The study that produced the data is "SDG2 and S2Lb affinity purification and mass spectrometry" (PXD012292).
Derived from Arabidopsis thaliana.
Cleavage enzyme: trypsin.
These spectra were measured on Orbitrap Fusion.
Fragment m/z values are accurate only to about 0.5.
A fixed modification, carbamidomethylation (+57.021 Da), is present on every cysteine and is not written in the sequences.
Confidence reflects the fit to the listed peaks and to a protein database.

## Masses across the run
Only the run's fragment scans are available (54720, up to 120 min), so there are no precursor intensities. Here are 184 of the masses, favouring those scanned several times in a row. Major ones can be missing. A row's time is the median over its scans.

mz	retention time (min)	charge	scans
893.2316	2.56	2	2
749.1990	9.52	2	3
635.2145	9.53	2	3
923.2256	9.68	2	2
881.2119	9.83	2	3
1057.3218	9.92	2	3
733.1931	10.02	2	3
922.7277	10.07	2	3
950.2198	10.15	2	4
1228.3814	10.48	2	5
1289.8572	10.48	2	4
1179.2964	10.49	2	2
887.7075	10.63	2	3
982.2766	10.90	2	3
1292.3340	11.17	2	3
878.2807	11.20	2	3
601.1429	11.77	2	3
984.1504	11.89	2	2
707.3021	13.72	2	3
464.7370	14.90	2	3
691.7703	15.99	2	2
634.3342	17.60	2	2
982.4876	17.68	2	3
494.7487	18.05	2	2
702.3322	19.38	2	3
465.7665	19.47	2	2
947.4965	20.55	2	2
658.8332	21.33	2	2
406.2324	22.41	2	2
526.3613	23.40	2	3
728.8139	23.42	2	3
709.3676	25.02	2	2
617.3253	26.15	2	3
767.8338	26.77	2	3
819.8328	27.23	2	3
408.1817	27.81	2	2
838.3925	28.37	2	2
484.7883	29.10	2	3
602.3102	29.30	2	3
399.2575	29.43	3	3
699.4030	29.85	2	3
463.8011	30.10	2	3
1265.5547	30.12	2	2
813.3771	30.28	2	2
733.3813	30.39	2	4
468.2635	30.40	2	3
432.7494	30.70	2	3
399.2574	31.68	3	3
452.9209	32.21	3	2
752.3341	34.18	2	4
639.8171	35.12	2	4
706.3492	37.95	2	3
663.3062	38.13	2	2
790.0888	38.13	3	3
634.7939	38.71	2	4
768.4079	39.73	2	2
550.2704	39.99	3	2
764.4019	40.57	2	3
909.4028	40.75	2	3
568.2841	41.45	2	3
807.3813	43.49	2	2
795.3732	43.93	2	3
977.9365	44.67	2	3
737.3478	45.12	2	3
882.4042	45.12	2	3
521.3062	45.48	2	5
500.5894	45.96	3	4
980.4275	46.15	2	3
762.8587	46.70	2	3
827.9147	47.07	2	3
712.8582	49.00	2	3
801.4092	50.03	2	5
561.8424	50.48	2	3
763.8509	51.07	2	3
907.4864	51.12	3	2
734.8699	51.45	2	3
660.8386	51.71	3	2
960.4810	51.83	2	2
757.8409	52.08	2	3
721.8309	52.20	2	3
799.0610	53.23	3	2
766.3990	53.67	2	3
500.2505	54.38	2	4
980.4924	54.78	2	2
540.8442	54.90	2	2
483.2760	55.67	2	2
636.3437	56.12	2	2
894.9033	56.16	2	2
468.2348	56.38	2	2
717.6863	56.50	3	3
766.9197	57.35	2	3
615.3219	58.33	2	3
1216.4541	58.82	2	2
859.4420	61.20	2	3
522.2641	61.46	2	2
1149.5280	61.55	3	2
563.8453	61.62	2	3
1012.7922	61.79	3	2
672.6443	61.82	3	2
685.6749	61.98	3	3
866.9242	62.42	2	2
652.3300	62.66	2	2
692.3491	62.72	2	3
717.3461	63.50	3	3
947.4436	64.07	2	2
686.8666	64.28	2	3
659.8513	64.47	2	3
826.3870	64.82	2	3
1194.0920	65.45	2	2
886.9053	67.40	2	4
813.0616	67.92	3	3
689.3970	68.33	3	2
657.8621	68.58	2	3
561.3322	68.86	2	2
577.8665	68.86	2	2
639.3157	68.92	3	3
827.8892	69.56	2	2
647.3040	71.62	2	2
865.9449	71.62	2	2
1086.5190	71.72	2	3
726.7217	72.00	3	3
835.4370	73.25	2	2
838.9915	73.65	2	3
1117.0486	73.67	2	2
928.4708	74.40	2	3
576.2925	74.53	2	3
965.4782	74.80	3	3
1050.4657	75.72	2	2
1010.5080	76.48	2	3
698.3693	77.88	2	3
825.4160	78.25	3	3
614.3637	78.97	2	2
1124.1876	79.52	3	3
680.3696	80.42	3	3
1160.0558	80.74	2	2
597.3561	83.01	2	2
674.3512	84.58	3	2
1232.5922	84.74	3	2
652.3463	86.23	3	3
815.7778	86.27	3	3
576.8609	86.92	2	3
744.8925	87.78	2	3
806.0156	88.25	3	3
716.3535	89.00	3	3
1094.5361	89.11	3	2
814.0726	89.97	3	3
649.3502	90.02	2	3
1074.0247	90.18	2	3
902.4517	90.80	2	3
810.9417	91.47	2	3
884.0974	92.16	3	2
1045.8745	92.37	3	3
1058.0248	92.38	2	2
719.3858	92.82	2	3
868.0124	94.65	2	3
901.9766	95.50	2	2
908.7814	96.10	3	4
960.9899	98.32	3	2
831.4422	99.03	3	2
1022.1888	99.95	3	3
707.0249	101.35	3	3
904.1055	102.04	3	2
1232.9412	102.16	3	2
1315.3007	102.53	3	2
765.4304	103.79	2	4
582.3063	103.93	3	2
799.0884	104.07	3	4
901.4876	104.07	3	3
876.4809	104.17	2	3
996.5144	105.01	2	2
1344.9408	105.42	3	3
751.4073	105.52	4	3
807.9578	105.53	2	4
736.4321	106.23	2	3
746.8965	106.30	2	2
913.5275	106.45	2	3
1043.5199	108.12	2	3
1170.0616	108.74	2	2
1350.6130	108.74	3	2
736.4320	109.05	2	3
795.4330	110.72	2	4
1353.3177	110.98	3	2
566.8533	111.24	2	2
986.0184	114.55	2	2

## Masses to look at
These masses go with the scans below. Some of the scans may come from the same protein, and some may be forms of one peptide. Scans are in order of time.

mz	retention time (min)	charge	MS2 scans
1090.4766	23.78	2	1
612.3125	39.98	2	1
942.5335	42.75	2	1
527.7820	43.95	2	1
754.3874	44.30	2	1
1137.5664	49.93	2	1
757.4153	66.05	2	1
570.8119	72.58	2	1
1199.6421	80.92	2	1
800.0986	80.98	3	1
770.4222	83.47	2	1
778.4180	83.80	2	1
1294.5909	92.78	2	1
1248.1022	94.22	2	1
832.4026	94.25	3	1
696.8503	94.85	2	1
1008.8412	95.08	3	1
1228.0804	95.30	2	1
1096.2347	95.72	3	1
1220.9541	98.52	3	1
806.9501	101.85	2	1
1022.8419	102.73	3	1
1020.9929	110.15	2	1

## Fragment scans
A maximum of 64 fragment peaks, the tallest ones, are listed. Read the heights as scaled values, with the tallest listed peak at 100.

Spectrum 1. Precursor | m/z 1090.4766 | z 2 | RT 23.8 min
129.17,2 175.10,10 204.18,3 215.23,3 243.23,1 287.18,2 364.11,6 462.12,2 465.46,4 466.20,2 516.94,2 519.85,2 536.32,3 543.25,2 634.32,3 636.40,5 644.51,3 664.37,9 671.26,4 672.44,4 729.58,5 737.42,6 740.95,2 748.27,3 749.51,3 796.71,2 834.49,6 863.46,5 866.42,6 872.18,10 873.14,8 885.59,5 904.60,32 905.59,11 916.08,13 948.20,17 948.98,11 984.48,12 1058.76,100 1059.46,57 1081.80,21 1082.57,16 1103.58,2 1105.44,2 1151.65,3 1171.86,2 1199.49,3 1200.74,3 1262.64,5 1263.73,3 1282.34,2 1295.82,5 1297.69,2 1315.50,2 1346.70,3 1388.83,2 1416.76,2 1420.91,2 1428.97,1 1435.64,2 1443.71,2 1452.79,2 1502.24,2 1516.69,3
Peak assignments:
ion	m/z
y2 +GK	204.18
y3 +C	364.11
y5 +AT	536.32
y7 +SN	737.42
y8 +E	866.42
y11 +AM[Oxidation]D	1199.49
y14 +GIM[Oxidation]	1516.69
y17²⁺ +PGH	904.60
y18²⁺ +S	948.20
b2 +TI	215.23
b7	664.37
b9 +GI	834.49
b14	1443.71
y1-H2O	129.17
a7	636.40
parent-H2O²⁺	1081.80
Leading candidate: TIASPGHGIM[Oxidation]AM[Oxidation]DESNATCGK, 0.99

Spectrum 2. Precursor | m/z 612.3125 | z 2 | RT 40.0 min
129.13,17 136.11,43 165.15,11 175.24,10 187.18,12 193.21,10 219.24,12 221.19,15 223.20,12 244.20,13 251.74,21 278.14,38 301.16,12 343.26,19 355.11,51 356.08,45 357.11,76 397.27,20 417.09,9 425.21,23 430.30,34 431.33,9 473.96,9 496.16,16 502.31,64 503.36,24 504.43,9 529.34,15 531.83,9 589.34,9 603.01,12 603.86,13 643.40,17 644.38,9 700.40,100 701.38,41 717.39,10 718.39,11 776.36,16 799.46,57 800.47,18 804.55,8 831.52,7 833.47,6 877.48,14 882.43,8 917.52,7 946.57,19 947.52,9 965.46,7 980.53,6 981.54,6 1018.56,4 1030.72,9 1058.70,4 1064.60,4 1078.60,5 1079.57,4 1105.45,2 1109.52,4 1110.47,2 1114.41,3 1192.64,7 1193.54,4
Peak assignments:
ion	m/z
y1 +R	175.24
y3 +PA	343.26
y4 +S	430.30
y5 +V	529.34
y6 +N	643.40
y7 +G	700.40
y8 +V	799.46
y9 +F	946.57
y9²⁺	473.96
y10 +Y	1109.52
b3 +GGY	278.14
b4 +F	425.21
b8-H2O	776.36
a4	397.27
Y immonium	136.11
y4 13C	431.33
y6 13C	644.38
y7 13C	701.38
y8 13C	800.47
y9 13C	947.52
y10 13C	1110.47
Leading candidate: GGYFVGNVSPAR, 0.99

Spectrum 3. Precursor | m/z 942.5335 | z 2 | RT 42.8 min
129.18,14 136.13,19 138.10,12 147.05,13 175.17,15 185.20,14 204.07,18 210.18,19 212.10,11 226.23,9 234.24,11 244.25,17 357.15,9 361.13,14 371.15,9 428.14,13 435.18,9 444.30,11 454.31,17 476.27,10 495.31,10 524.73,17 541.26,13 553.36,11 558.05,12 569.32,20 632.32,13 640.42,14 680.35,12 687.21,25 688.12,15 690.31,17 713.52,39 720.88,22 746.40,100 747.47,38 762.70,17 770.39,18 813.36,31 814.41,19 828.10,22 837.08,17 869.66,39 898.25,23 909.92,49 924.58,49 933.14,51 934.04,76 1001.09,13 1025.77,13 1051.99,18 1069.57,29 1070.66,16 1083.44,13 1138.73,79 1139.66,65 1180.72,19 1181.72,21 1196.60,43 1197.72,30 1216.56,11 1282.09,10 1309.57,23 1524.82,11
Peak assignments:
ion	m/z
y1 +K	147.05
y3 +TI	361.13
y4 +D	476.27
y10	1138.73
b3 +TIR	371.15
b6 +YPD	746.40
b9 +PLI	1069.57
b10 +K	1197.72
b15²⁺	869.66
y1-H2O	129.18
b10-NH3	1180.72
parent-H2O²⁺	933.14
Y immonium	136.13
b6 13C	747.47
b9 13C	1070.66
y10 13C	1139.66
Leading candidate: TIRYPDPLIKPNDTIK, 0.99

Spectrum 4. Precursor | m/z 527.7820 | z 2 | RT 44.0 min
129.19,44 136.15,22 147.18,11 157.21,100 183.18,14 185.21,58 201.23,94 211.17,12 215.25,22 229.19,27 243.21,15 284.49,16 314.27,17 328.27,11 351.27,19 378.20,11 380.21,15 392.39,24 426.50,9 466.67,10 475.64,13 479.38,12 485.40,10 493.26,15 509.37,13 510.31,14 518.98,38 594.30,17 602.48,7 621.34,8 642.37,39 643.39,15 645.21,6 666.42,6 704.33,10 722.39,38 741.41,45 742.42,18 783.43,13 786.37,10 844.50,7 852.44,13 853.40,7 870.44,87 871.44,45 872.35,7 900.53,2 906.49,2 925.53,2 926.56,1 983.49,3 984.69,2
Peak assignments:
ion	m/z
y1 +K	147.18
y3 +GF	351.27
y4 +Q	479.38
y5 +Y	642.37
y6 +V	741.41
y7 +E	870.44
y8 +L	983.49
b2 +AL	185.21
b3 +E	314.27
b6 +VYQ	704.33
y1-H2O	129.19
y7-H2O	852.44
a2	157.21
parent-H2O²⁺	518.98
Y immonium	136.15
y5 13C	643.39
y6 13C	742.42
y7 13C	871.44
y8 13C	984.69
Leading candidate: ALEVYQGFK, 0.99

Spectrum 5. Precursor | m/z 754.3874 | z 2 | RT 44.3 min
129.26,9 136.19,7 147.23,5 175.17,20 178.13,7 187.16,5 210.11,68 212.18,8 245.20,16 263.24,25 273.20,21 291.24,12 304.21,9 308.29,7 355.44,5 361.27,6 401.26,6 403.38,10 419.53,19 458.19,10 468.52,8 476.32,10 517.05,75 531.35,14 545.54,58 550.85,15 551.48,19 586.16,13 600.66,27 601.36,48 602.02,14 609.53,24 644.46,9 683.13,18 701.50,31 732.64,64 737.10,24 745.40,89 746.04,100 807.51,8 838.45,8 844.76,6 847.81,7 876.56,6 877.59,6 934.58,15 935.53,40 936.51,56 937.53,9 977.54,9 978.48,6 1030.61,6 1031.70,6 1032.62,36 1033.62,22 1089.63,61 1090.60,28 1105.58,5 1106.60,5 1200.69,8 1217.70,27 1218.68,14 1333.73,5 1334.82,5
Peak assignments:
ion	m/z
y1 +R	175.17
y9	1105.58
b3 +FRV	403.38
b11	1333.73
y3-NH3	401.26
y2 or b2	304.21
y4 or b4	517.05
parent-H2O²⁺	745.40
b11 13C	1334.82
Leading candidate: FRVNFPTEVNER, 0.90

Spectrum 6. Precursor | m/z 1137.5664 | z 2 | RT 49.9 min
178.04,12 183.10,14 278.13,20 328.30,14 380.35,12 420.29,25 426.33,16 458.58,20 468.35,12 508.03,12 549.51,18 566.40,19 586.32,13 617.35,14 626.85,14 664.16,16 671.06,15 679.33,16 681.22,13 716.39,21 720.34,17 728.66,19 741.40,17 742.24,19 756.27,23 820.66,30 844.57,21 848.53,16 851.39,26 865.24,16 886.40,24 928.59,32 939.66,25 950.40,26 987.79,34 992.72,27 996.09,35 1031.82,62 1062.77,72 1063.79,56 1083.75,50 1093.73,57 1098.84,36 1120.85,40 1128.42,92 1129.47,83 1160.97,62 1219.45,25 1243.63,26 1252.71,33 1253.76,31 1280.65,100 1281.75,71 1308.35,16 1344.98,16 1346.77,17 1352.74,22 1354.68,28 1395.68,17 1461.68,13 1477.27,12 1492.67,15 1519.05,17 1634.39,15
Peak assignments:
ion	m/z
y2 +MK	278.13
y4 +AA	420.29
y5 +E	549.51
y13	1346.77
y14 +D	1461.68
y20²⁺	1031.82
b4	426.33
b5 +C	586.32
b7 +GI	756.27
b9 +GD	928.59
parent-H2O²⁺	1128.42
Leading candidate: IVVNCGIGDAAQNDKGLEAAMK, 0.90

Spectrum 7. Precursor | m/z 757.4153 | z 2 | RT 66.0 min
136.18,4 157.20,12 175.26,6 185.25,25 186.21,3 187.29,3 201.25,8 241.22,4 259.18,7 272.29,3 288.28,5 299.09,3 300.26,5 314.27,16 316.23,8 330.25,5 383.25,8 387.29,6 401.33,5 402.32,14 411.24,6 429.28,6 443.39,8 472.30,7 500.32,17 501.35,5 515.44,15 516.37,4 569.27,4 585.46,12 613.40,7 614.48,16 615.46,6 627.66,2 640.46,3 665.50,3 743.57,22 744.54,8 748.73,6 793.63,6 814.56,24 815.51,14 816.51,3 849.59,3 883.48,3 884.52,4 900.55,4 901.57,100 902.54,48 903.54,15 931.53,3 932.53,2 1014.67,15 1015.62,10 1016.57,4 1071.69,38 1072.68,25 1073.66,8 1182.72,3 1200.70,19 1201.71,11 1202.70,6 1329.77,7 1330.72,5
Peak assignments:
ion	m/z
y1 +R	175.26
y2 +L	288.28
y3 +N	402.32
y4 +I	515.44
y5 +V	614.48
y6 +E	743.57
y7 +A	814.56
y8 +S	901.57
y9 +I	1014.67
y10 +G	1071.69
y11 +E	1200.70
y12 +E	1329.77
y12²⁺	665.50
b2 +LA	185.25
b3 +E	314.27
b4 +E	443.39
b5 +G	500.32
b6 +I	613.40
b9 +SAE	900.55
y8-NH3	884.52
y11-H2O	1182.72
a5	472.30
a6	585.46
a2 or y1-H2O	157.20
b5 13C	501.35
y4 13C	516.37
y5 13C	615.46
y6 13C	744.54
y7 13C	815.51
y8 13C	902.54
y9 13C	1015.62
y10 13C	1072.68
y11 13C	1201.71
y12 13C	1330.72
Leading candidate: LAEEGISAEVINLR, 0.99

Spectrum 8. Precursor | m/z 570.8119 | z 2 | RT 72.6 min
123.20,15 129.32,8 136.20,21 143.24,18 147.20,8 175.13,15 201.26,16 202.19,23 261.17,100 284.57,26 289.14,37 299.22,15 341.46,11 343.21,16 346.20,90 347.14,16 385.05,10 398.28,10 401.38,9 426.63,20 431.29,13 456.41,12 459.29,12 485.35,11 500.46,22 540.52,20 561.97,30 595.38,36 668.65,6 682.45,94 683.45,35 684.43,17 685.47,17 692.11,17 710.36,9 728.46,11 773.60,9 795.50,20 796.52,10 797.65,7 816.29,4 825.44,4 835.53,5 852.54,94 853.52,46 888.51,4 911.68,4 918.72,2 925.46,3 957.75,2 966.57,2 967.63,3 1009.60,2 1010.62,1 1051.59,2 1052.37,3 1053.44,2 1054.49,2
Peak assignments:
ion	m/z
y1 +R	175.13
y3 +IL	401.38
y5 +GH	595.38
y6 +S	682.45
y7 +L	795.50
y7²⁺	398.28
y8 +G	852.54
y9²⁺ +F	500.46
b2 +[Delta:H(2)C(2)]-DF	289.14
b3 +G	346.20
b4 +L	459.29
b9	966.57
a2	261.17
a4	431.29
a8	825.44
parent-H2O²⁺	561.97
y6 13C	683.45
y7 13C	796.52
Leading candidate: [Delta:H(2)C(2)]-DFGLSGHILR, 0.85

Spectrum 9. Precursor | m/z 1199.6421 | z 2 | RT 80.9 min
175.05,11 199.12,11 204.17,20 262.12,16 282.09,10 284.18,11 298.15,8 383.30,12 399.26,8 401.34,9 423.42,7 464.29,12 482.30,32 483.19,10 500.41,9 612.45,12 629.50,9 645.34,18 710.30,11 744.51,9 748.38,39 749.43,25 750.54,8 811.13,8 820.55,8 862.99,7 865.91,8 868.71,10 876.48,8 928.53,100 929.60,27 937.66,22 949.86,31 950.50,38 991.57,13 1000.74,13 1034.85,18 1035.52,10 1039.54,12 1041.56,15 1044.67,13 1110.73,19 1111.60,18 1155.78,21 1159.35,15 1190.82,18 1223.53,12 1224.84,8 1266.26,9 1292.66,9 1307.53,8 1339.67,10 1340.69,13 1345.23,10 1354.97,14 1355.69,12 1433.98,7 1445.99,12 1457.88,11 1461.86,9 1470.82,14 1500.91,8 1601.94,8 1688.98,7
Peak assignments:
ion	m/z
y1 +R	175.05
y2 +S	262.12
y6	645.34
y7 +V	744.51
y9 +PS	928.53
y10 +L	1041.56
y13 +NAN	1340.69
y14 +C	1500.91
y15 +T	1601.94
y16 +S	1688.98
y18²⁺ +PL	949.86
y19²⁺ +T	1000.74
b2 +VV	199.12
b3 +V	298.15
b4 +T	399.26
b5 +T	500.41
b7 +PL	710.30
b14	1470.82
b5-H2O	482.30
b13-H2O	1339.67
parent-H2O²⁺	1190.82
b5-H2O 13C	483.19
y9 13C	929.60
Leading candidate: VVVTTPLSTCNANLPSVGNLVSR, 0.99

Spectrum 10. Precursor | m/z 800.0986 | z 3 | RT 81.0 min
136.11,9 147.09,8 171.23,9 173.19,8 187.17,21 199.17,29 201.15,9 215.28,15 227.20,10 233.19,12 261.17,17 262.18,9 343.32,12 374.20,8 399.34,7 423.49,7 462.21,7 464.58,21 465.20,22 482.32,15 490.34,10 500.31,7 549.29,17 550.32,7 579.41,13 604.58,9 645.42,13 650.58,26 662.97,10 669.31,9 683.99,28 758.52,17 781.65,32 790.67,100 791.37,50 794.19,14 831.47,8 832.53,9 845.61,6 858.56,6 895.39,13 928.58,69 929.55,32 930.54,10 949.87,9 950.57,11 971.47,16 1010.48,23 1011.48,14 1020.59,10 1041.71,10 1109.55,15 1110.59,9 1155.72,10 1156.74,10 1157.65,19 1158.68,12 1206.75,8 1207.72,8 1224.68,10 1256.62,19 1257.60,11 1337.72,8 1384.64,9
Same neutral mass as scan 9, at another charge and at about the same time. Recurring here: scan 9's b2, b4, b5, y6, y9, y10 and y18²⁺.
Peak assignments:
ion	m/z
y6	645.42
y8 +SV	831.47
y9 +P	928.58
y10 +L	1041.71
y11 +N	1155.72
y18²⁺	949.87
b2 +VV	199.17
b4 +VT	399.34
b5 +T	500.31
b5-H2O	482.32
b6-H2O	579.41
a2	171.23
parent-H2O³⁺	794.19
y9 13C	929.55
Leading candidate: VVVTTPLSTCNANLPSVGNLVSR, 0.90

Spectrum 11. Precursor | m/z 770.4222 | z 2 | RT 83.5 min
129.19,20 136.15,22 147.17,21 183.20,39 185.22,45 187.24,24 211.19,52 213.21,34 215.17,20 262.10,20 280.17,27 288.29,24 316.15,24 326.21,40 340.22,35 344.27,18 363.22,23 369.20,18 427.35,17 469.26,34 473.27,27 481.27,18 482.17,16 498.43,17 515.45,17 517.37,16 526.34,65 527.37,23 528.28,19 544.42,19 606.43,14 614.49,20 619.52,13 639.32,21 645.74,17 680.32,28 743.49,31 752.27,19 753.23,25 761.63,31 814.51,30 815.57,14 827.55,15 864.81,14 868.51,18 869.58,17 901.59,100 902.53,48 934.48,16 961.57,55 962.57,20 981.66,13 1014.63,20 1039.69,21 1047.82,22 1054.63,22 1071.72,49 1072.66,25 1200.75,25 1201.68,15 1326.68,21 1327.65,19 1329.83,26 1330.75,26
Compared with scan 7, the neutral mass is about 26.01 Da heavier. The peaks in common include scan 7's y5, y6, y7, y8, y9, y10, y11 and y12. Moved by the same mass: scan 7's b2 to 211.19, b3 to 340.22, b4 to 469.26, b5 to 526.34, b6 to 639.32.
Peak assignments:
ion	m/z
y2 +LR	288.29
y4 +IN	515.45
y5 +V	614.49
y6 +E	743.49
y7 +A	814.51
y8 +S	901.59
y9 +I	1014.63
y10 +G	1071.72
y11 +E	1200.75
y12 +E	1329.83
b2 +[Delta:H(2)C(2)]-LA	211.19
b3 +E	340.22
b4 +E	469.26
b5 +G	526.34
b6 +I	639.32
y10-NH3	1054.63
a2	183.20
y4-NH3 or a5	498.43
parent-H2O²⁺	761.63
b5 13C	527.37
y7 13C	815.57
y8 13C	902.53
y10 13C	1072.66
y11 13C	1201.68
y12 13C	1330.75
Leading candidate: [Delta:H(2)C(2)]-LAEEGISAEVINLR, 0.90

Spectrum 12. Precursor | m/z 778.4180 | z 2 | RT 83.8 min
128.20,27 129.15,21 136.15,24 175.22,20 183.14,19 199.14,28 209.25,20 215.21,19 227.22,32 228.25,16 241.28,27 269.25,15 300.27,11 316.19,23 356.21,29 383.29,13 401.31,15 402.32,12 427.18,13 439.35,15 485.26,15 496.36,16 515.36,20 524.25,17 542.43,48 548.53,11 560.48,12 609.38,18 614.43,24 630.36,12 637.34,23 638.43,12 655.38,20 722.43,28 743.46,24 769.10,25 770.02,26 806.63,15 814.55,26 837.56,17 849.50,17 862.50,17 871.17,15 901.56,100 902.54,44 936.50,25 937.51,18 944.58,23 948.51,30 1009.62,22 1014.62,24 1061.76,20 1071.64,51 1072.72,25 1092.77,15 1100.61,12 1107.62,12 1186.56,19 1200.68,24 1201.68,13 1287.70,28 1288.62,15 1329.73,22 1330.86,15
Against scan 7, this peptide measures about 42.01 Da heavier. Recurring here: scan 7's y5, y6, y7, y8, y9, y10, y11 and y12. Moved by the same mass: scan 7's b2 to 227.22, b3 to 356.21, b4 to 485.26, b5 to 542.43, b6 to 655.38.
Peak assignments:
ion	m/z
y1 +R	175.22
y3 +NL	402.32
y4 +I	515.36
y5 +V	614.43
y6 +E	743.46
y7 +A	814.55
y8 +S	901.56
y9 +I	1014.62
y10 +G	1071.64
y11 +E	1200.68
y12 +E	1329.73
b2 +[Acetyl]-LA	227.22
b3 +E	356.21
b4 +E	485.26
b5 +G	542.43
b6 +I	655.38
b2-H2O	209.25
b5-H2O	524.25
b6-H2O	637.34
a1	128.20
a2	199.14
b6-H2O 13C	638.43
y8 13C	902.54
y10 13C	1072.72
y11 13C	1201.68
y12 13C	1330.86
Leading candidate: [Acetyl]-LAEEGISAEVINLR, 0.85

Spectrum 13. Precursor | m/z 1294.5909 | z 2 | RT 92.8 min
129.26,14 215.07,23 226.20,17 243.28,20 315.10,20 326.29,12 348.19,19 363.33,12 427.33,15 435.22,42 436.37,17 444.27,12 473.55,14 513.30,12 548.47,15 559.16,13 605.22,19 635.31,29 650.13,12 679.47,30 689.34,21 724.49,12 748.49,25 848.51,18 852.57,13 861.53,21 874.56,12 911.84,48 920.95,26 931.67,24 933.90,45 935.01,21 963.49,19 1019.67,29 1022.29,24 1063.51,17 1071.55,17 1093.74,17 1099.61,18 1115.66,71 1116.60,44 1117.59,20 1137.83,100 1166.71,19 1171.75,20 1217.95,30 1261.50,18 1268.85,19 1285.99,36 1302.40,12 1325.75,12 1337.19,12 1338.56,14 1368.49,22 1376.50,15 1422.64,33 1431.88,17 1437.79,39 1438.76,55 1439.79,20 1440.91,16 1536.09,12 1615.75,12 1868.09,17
Peak assignments:
ion	m/z
y4	348.19
y5 +S	435.22
y6 +I	548.47
y7 +S	635.31
y8 +L	748.49
y9 +I	861.53
y11 +GT	1019.67
y12 +F	1166.71
y16	1615.75
y22²⁺	1137.83
b3 +GPC	315.10
b13	1422.64
y3-H2O	243.28
parent-H2O²⁺	1285.99
Leading candidate: GPCPNCGTENTSFFGTILSISSGGK, 0.90

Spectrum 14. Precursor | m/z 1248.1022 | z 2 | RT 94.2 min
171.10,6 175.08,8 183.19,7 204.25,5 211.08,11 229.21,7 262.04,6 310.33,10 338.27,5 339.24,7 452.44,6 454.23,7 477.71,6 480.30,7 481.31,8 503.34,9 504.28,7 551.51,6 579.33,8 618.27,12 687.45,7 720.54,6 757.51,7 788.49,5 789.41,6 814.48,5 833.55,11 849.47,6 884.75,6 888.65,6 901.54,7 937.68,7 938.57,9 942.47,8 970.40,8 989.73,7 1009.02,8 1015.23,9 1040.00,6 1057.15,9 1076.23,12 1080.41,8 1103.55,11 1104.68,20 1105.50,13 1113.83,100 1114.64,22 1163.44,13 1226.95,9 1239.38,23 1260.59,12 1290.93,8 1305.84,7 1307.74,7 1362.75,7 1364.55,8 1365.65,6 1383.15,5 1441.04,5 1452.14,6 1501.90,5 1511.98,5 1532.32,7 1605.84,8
Peak assignments:
ion	m/z
y1 +R	175.08
y2 +S	262.04
y5 +GLA	503.34
y6 +D	618.27
y8 +GL	788.49
y10 +CQ	1076.23
y20²⁺	1113.83
y21²⁺ +V	1163.44
b2 +GL	171.10
b5 +VPL	480.30
b6 +V	579.33
y11-H2O	1260.59
y20-H2O²⁺	1104.68
a4	339.24
a5	452.44
a6	551.51
parent-H2O²⁺	1239.38
Leading candidate: GLVPLVGSYDESW[Oxidation]CQGLDGLASR, 0.70

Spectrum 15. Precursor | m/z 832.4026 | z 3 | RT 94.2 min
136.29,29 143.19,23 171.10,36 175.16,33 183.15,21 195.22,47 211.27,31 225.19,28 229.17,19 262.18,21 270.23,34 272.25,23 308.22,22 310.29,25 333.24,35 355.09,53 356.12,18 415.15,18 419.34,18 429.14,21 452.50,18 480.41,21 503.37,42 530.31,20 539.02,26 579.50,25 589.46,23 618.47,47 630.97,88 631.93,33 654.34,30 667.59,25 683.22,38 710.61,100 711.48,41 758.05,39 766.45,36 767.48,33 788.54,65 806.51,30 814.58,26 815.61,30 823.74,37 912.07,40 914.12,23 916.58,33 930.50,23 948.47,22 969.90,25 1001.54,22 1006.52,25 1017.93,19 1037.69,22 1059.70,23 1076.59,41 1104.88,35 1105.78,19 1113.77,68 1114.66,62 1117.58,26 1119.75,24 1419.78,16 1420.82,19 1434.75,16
Peak assignments:
ion	m/z
y1 +R	175.16
y2 +S	262.18
y3 +A	333.24
y5 +GL	503.37
y6 +D	618.47
y8 +GL	788.54
y9 +Q	916.58
y10 +C	1076.59
y10²⁺	539.02
y12²⁺ +SW[Oxidation]	683.22
y20²⁺	1113.77
b2 +GL	171.10
b3 +V	270.23
b5 +PL	480.41
b6 +V	579.50
b10	1001.54
b13 +ESW[Oxidation]	1419.78
b13²⁺	710.61
b21²⁺	1117.58
a2	143.19
y16²⁺ or b17-H2O²⁺	930.50
Y immonium	136.29
Leading candidate: GLVPLVGSYDESW[Oxidation]CQGLDGLASR, 0.65

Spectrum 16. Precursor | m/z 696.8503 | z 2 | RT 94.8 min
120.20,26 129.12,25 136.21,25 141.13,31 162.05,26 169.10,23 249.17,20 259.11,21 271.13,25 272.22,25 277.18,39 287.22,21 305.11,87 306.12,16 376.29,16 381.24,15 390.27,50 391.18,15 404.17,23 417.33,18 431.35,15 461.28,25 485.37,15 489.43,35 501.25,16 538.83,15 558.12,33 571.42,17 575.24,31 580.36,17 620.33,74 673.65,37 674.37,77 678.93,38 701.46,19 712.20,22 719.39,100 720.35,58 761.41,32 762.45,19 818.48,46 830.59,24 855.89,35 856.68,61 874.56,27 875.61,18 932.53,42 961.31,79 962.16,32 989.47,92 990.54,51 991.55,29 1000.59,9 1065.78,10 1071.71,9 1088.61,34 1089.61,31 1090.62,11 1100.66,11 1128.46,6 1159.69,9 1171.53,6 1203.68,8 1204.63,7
Peak assignments:
ion	m/z
y4	390.27
y5 +V	489.43
y6 +M	620.33
y7 +V	719.39
y8 +V	818.48
y9 +N	932.53
y10 +G	989.47
y11 +V	1088.61
y12 +D	1203.68
b2 +[Acetyl]-FD	305.11
b3 +V	404.17
b4 +G	461.28
b5 +N	575.24
b6 +V	674.37
y3-H2O	271.13
y3-NH3	272.22
y7-H2O	701.46
b2-H2O	287.22
a1	162.05
a2	277.18
a3	376.29
F immonium	120.20
y4 13C	391.18
y7 13C	720.35
y10 13C	990.54
y12 13C	1204.63
Leading candidate: [Acetyl]-FDVGNVVMVTGGR, 0.85

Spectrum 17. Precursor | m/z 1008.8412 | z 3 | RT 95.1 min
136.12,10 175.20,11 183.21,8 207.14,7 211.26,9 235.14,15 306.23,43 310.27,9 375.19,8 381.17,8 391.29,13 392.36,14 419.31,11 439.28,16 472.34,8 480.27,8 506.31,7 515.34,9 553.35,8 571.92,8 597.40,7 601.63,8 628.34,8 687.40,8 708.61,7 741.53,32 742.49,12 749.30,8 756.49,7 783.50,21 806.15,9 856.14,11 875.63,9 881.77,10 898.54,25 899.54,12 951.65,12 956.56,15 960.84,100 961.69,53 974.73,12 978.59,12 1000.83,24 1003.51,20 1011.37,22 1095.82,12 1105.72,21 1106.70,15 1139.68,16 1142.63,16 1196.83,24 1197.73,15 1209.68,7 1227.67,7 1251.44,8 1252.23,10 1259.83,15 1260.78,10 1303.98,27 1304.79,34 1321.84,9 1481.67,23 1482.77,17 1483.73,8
Peak assignments:
ion	m/z
y1 +R	175.20
y5	597.40
y7 +GE	783.50
y7²⁺	392.36
y8 +D	898.54
y9 +L	1011.37
y10 +M	1142.63
y10²⁺	571.92
y11²⁺ +I	628.34
y13 +PE	1481.67
y13²⁺	741.53
y14²⁺ +E	806.15
y17²⁺ +PIV	960.84
y24²⁺	1303.98
b2 +YA	235.14
b3 +A	306.23
b4 +I	419.31
b5 +S	506.31
b7 +QD	749.30
b11	1105.72
b11²⁺	553.35
y17-H2O²⁺	951.65
y23-H2O²⁺	1251.44
a2	207.14
a4	391.29
a10	978.59
Y immonium	136.12
y8 13C	899.54
b11 13C	1106.70
y13 13C	1482.77
Leading candidate: YAAISQDSGLVPIVEPEIMLDGEHGIDR, 0.99

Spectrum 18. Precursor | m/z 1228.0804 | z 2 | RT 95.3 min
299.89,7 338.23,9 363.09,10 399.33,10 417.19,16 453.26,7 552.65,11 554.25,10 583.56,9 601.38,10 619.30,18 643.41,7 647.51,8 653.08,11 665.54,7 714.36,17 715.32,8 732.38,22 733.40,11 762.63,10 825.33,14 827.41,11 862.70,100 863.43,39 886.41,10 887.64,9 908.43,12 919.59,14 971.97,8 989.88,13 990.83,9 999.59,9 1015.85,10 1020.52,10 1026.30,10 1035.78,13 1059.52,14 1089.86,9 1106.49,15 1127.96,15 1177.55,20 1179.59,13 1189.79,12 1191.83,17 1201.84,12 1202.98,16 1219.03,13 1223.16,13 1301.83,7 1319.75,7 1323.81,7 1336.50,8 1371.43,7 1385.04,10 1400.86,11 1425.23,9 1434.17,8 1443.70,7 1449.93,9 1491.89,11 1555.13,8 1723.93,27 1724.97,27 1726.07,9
Peak assignments:
ion	m/z
y2 +YR	338.23
y3 +D	453.26
y4 +T	554.25
y7 +GDV	825.33
y9 +AY	1059.52
y11 +EL	1301.83
y15	1723.93
y15²⁺	862.70
y21²⁺	1177.55
b4	417.19
b6 +SD	619.30
b7 +L	732.38
b4-H2O	399.33
b6-H2O	601.38
b7-H2O	714.36
b9-H2O	908.43
parent-H2O²⁺	1219.03
b7-H2O 13C	715.32
b7 13C	733.40
y15 13C	1724.97
Leading candidate: TSDLSDLPPEVELAYGDVTDYR, 0.99

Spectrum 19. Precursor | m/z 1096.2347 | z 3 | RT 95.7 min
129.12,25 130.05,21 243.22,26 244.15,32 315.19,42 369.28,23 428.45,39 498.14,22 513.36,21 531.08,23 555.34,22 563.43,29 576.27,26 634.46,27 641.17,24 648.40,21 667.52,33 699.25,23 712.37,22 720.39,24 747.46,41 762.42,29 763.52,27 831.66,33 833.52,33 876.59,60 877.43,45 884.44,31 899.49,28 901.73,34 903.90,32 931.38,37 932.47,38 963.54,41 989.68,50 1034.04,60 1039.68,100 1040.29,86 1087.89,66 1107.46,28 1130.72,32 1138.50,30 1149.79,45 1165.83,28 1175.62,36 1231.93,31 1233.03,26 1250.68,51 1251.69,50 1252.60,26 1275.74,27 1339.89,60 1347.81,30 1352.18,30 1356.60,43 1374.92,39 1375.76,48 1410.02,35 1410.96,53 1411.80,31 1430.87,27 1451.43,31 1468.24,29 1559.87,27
Peak assignments:
ion	m/z
y4	563.43
y5 +A	634.46
y6 +L	747.46
y7 +E	876.59
y8 +L	989.68
y10 +TC	1250.68
y25²⁺	1374.92
y29³⁺	1039.68
b8	667.52
b23²⁺ or y9	1149.79
b29-H2O²⁺ or b29-NH3²⁺	1468.24
y10 13C	1251.69
Leading candidate: VAPSLAAGCTAILKPSELASVTCLELADICR, 0.90

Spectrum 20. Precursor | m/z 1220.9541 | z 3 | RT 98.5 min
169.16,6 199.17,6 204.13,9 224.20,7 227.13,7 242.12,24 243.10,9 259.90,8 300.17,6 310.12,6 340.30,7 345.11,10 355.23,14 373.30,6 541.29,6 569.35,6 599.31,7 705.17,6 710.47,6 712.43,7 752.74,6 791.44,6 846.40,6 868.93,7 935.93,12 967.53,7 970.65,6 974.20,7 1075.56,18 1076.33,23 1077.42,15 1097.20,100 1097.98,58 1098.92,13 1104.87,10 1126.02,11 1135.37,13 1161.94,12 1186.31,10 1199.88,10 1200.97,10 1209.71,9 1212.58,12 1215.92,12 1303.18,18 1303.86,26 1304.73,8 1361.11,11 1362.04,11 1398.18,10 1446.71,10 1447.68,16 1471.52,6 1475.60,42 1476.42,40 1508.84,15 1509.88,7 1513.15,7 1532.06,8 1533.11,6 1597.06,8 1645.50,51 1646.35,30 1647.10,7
Peak assignments:
ion	m/z
y17²⁺	974.20
y19²⁺ +YV	1104.87
y20²⁺ +I	1161.94
y23²⁺ +PSV	1303.18
y24²⁺ +D	1361.11
y26²⁺ +GD	1446.71
y27²⁺ +G	1475.60
y28²⁺ +I	1532.06
y30³⁺ +PE	1097.20
b4	373.30
b6 +PE	599.31
b6²⁺	300.17
b7 +I	712.43
b18²⁺	935.93
b3-H2O	242.12
b4-H2O	355.23
a13	1212.58
Leading candidate: ASTLPEIGGDDPSVIYVRPGYEANLDSLVQDTIR, 0.90

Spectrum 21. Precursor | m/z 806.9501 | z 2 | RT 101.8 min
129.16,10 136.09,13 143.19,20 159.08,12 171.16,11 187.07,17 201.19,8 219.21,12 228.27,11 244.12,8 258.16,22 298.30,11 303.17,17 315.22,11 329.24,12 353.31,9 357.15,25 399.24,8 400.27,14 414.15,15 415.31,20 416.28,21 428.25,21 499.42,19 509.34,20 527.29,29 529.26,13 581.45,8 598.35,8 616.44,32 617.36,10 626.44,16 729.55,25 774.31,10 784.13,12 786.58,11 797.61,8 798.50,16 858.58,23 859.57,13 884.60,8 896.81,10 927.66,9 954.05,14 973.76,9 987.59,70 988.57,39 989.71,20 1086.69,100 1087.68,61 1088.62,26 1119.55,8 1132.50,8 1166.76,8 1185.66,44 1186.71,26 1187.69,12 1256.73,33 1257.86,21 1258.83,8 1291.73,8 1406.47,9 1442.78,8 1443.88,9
Peak assignments:
ion	m/z
y3 +GAR	303.17
y4 +L	416.28
y5 +I	529.26
y6 +S	616.44
y7 +L	729.55
y8 +E	858.58
y9 +E	987.59
y10 +V	1086.69
y11 +V	1185.66
y12 +A	1256.73
y14 +GE	1442.78
b2 +GI	171.16
b4 +GE	357.15
b5 +A	428.25
b6 +V	527.29
b7 +V	626.44
b9 +EE	884.60
y4-NH3	399.24
b6-H2O	509.34
a2	143.19
a4	329.24
a5	400.27
a7 or y6-H2O	598.35
y6 13C	617.36
y8 13C	859.57
y9 13C	988.57
y10 13C	1087.68
y11 13C	1186.71
y12 13C	1257.86
y14 13C	1443.88
Leading candidate: GIGEAVVEELSILGAR, 0.99

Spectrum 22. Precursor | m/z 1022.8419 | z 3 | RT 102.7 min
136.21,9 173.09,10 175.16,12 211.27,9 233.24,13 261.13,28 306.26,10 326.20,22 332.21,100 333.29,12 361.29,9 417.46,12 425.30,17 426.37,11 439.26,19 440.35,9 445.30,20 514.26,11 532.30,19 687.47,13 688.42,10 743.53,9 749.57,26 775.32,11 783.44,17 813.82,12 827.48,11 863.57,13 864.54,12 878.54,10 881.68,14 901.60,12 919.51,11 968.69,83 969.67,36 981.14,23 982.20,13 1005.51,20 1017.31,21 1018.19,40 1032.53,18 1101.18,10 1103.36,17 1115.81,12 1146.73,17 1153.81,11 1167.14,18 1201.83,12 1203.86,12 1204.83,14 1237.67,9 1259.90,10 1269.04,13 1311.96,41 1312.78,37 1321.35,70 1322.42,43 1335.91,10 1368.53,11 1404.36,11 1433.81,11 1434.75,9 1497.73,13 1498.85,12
Peak assignments:
ion	m/z
y1 +R	175.16
y7	783.44
y13	1497.73
y13²⁺	749.57
y14²⁺ +E	813.82
y15²⁺ +V	863.57
y17²⁺ +PI	968.69
y18²⁺ +V	1018.19
y20²⁺ +GL	1103.36
y21²⁺ +S	1146.73
y24²⁺ +SQD	1311.96
y25²⁺ +I	1368.53
b2 +[Delta:H(2)C(2)]-YA	261.13
b3 +A	332.21
b4 +I	445.30
b5 +S	532.30
b7 +QD	775.32
b9 +SG	919.51
b10 +L	1032.53
b5-H2O	514.26
a2	233.24
Y immonium	136.21
y13 13C	1498.85
Leading candidate: [Delta:H(2)C(2)]-YAAISQDSGLVPIVEPEIM[Oxidation]LDGEHGIDR, 0.80

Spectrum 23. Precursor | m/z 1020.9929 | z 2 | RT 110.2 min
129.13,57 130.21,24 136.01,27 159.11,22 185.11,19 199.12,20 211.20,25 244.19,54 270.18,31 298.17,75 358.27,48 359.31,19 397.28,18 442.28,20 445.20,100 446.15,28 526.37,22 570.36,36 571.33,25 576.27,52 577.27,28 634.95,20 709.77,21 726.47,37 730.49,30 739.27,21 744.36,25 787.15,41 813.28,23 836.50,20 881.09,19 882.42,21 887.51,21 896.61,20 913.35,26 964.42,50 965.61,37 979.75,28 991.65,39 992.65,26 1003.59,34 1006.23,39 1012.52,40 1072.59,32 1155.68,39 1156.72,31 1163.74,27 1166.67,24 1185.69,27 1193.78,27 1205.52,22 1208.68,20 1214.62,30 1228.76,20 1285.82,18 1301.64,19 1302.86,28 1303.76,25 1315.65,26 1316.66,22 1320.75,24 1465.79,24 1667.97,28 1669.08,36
Peak assignments:
ion	m/z
y2 +PK	244.19
y3 +N	358.27
y5 +IV	570.36
y7 +GV	726.47
y11	1155.68
y12 +F	1302.86
y13 +Y	1465.79
b2 +[Delta:H(2)C(2)]-DG	199.12
b3 +V	298.17
b4 +F	445.20
b5 +M	576.27
b6 +Y	739.27
b11	1315.65
y1-H2O	129.13
a3	270.18
Y immonium	136.01
b4 13C	446.15
y11 13C	1156.72
y12 13C	1303.76
b11 13C	1316.66
Leading candidate: [Delta:H(2)C(2)]-DGVFMYFEDNAGVIVNPK, 0.90

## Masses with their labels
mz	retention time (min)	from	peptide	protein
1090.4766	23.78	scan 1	TIASPGHGIM[Oxidation]AM[Oxidation]DESNATCGK	FBA1
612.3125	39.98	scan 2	GGYFVGNVSPAR	CINV2 (or a close relative)
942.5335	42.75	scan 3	TIRYPDPLIKPNDTIK	RPS4A (or a close relative)
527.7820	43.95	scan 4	ALEVYQGFK	IGMT4 (or a close relative)
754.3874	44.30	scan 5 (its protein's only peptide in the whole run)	FRVNFPTEVNER	ATJ1 (rests on one peptide)
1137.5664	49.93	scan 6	IVVNCGIGDAAQNDKGLEAAMK	RPL5
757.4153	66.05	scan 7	LAEEGISAEVINLR	PDH2
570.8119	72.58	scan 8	[Delta:H(2)C(2)]-DFGLSGHILR	rps14
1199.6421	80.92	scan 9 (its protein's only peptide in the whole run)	VVVTTPLSTCNANLPSVGNLVSR	Pollen Ole e 1 allergen and extensin family protein (Q9LUR8) (rests on one peptide)
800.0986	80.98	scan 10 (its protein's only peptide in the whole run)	VVVTTPLSTCNANLPSVGNLVSR	Pollen Ole e 1 allergen and extensin family protein (Q9LUR8) (rests on one peptide)
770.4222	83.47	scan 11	[Delta:H(2)C(2)]-LAEEGISAEVINLR	PDH2
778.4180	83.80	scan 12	[Acetyl]-LAEEGISAEVINLR	PDH2
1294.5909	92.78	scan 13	GPCPNCGTENTSFFGTILSISSGGK	PGRL1A
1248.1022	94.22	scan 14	GLVPLVGSYDESW[Oxidation]CQGLDGLASR (uncertain)	FBA1, if the peptide is right
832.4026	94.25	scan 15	GLVPLVGSYDESW[Oxidation]CQGLDGLASR (uncertain)	FBA1, if the peptide is right
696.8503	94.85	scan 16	[Acetyl]-FDVGNVVMVTGGR	RPS4A (or a close relative)
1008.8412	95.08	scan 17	YAAISQDSGLVPIVEPEIMLDGEHGIDR	FBA1
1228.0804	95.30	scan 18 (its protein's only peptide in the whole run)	TSDLSDLPPEVELAYGDVTDYR	RNA helicase (A0A178US90) (rests on one peptide)
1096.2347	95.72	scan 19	VAPSLAAGCTAILKPSELASVTCLELADICR	ALDH10A8
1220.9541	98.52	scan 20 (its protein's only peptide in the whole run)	ASTLPEIGGDDPSVIYVRPGYEANLDSLVQDTIR	At3g19800 (rests on one peptide)
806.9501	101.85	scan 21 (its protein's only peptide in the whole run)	GIGEAVVEELSILGAR	At2g29290 (rests on one peptide)
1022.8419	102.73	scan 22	[Delta:H(2)C(2)]-YAAISQDSGLVPIVEPEIM[Oxidation]LDGEHGIDR (uncertain)	FBA1, if the peptide is right
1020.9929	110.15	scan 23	[Delta:H(2)C(2)]-DGVFMYFEDNAGVIVNPK	RPL23A

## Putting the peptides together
- Scans 1 and 17: 2 peptides of Fructose-bisphosphate aldolase 1, chloroplastic (FBA1, Q9SJU4). These scans cover residues 62-82 and 212-239 of its 399 residues. Scans 14, 15 and 22 may belong here too.
- Scans 3 and 16: 2 peptides of Small ribosomal subunit protein eS4z (RPS4A, Q93VH9). These scans cover residues 146-161 and 175-187 of its 261 residues. Each could also come from a close relative.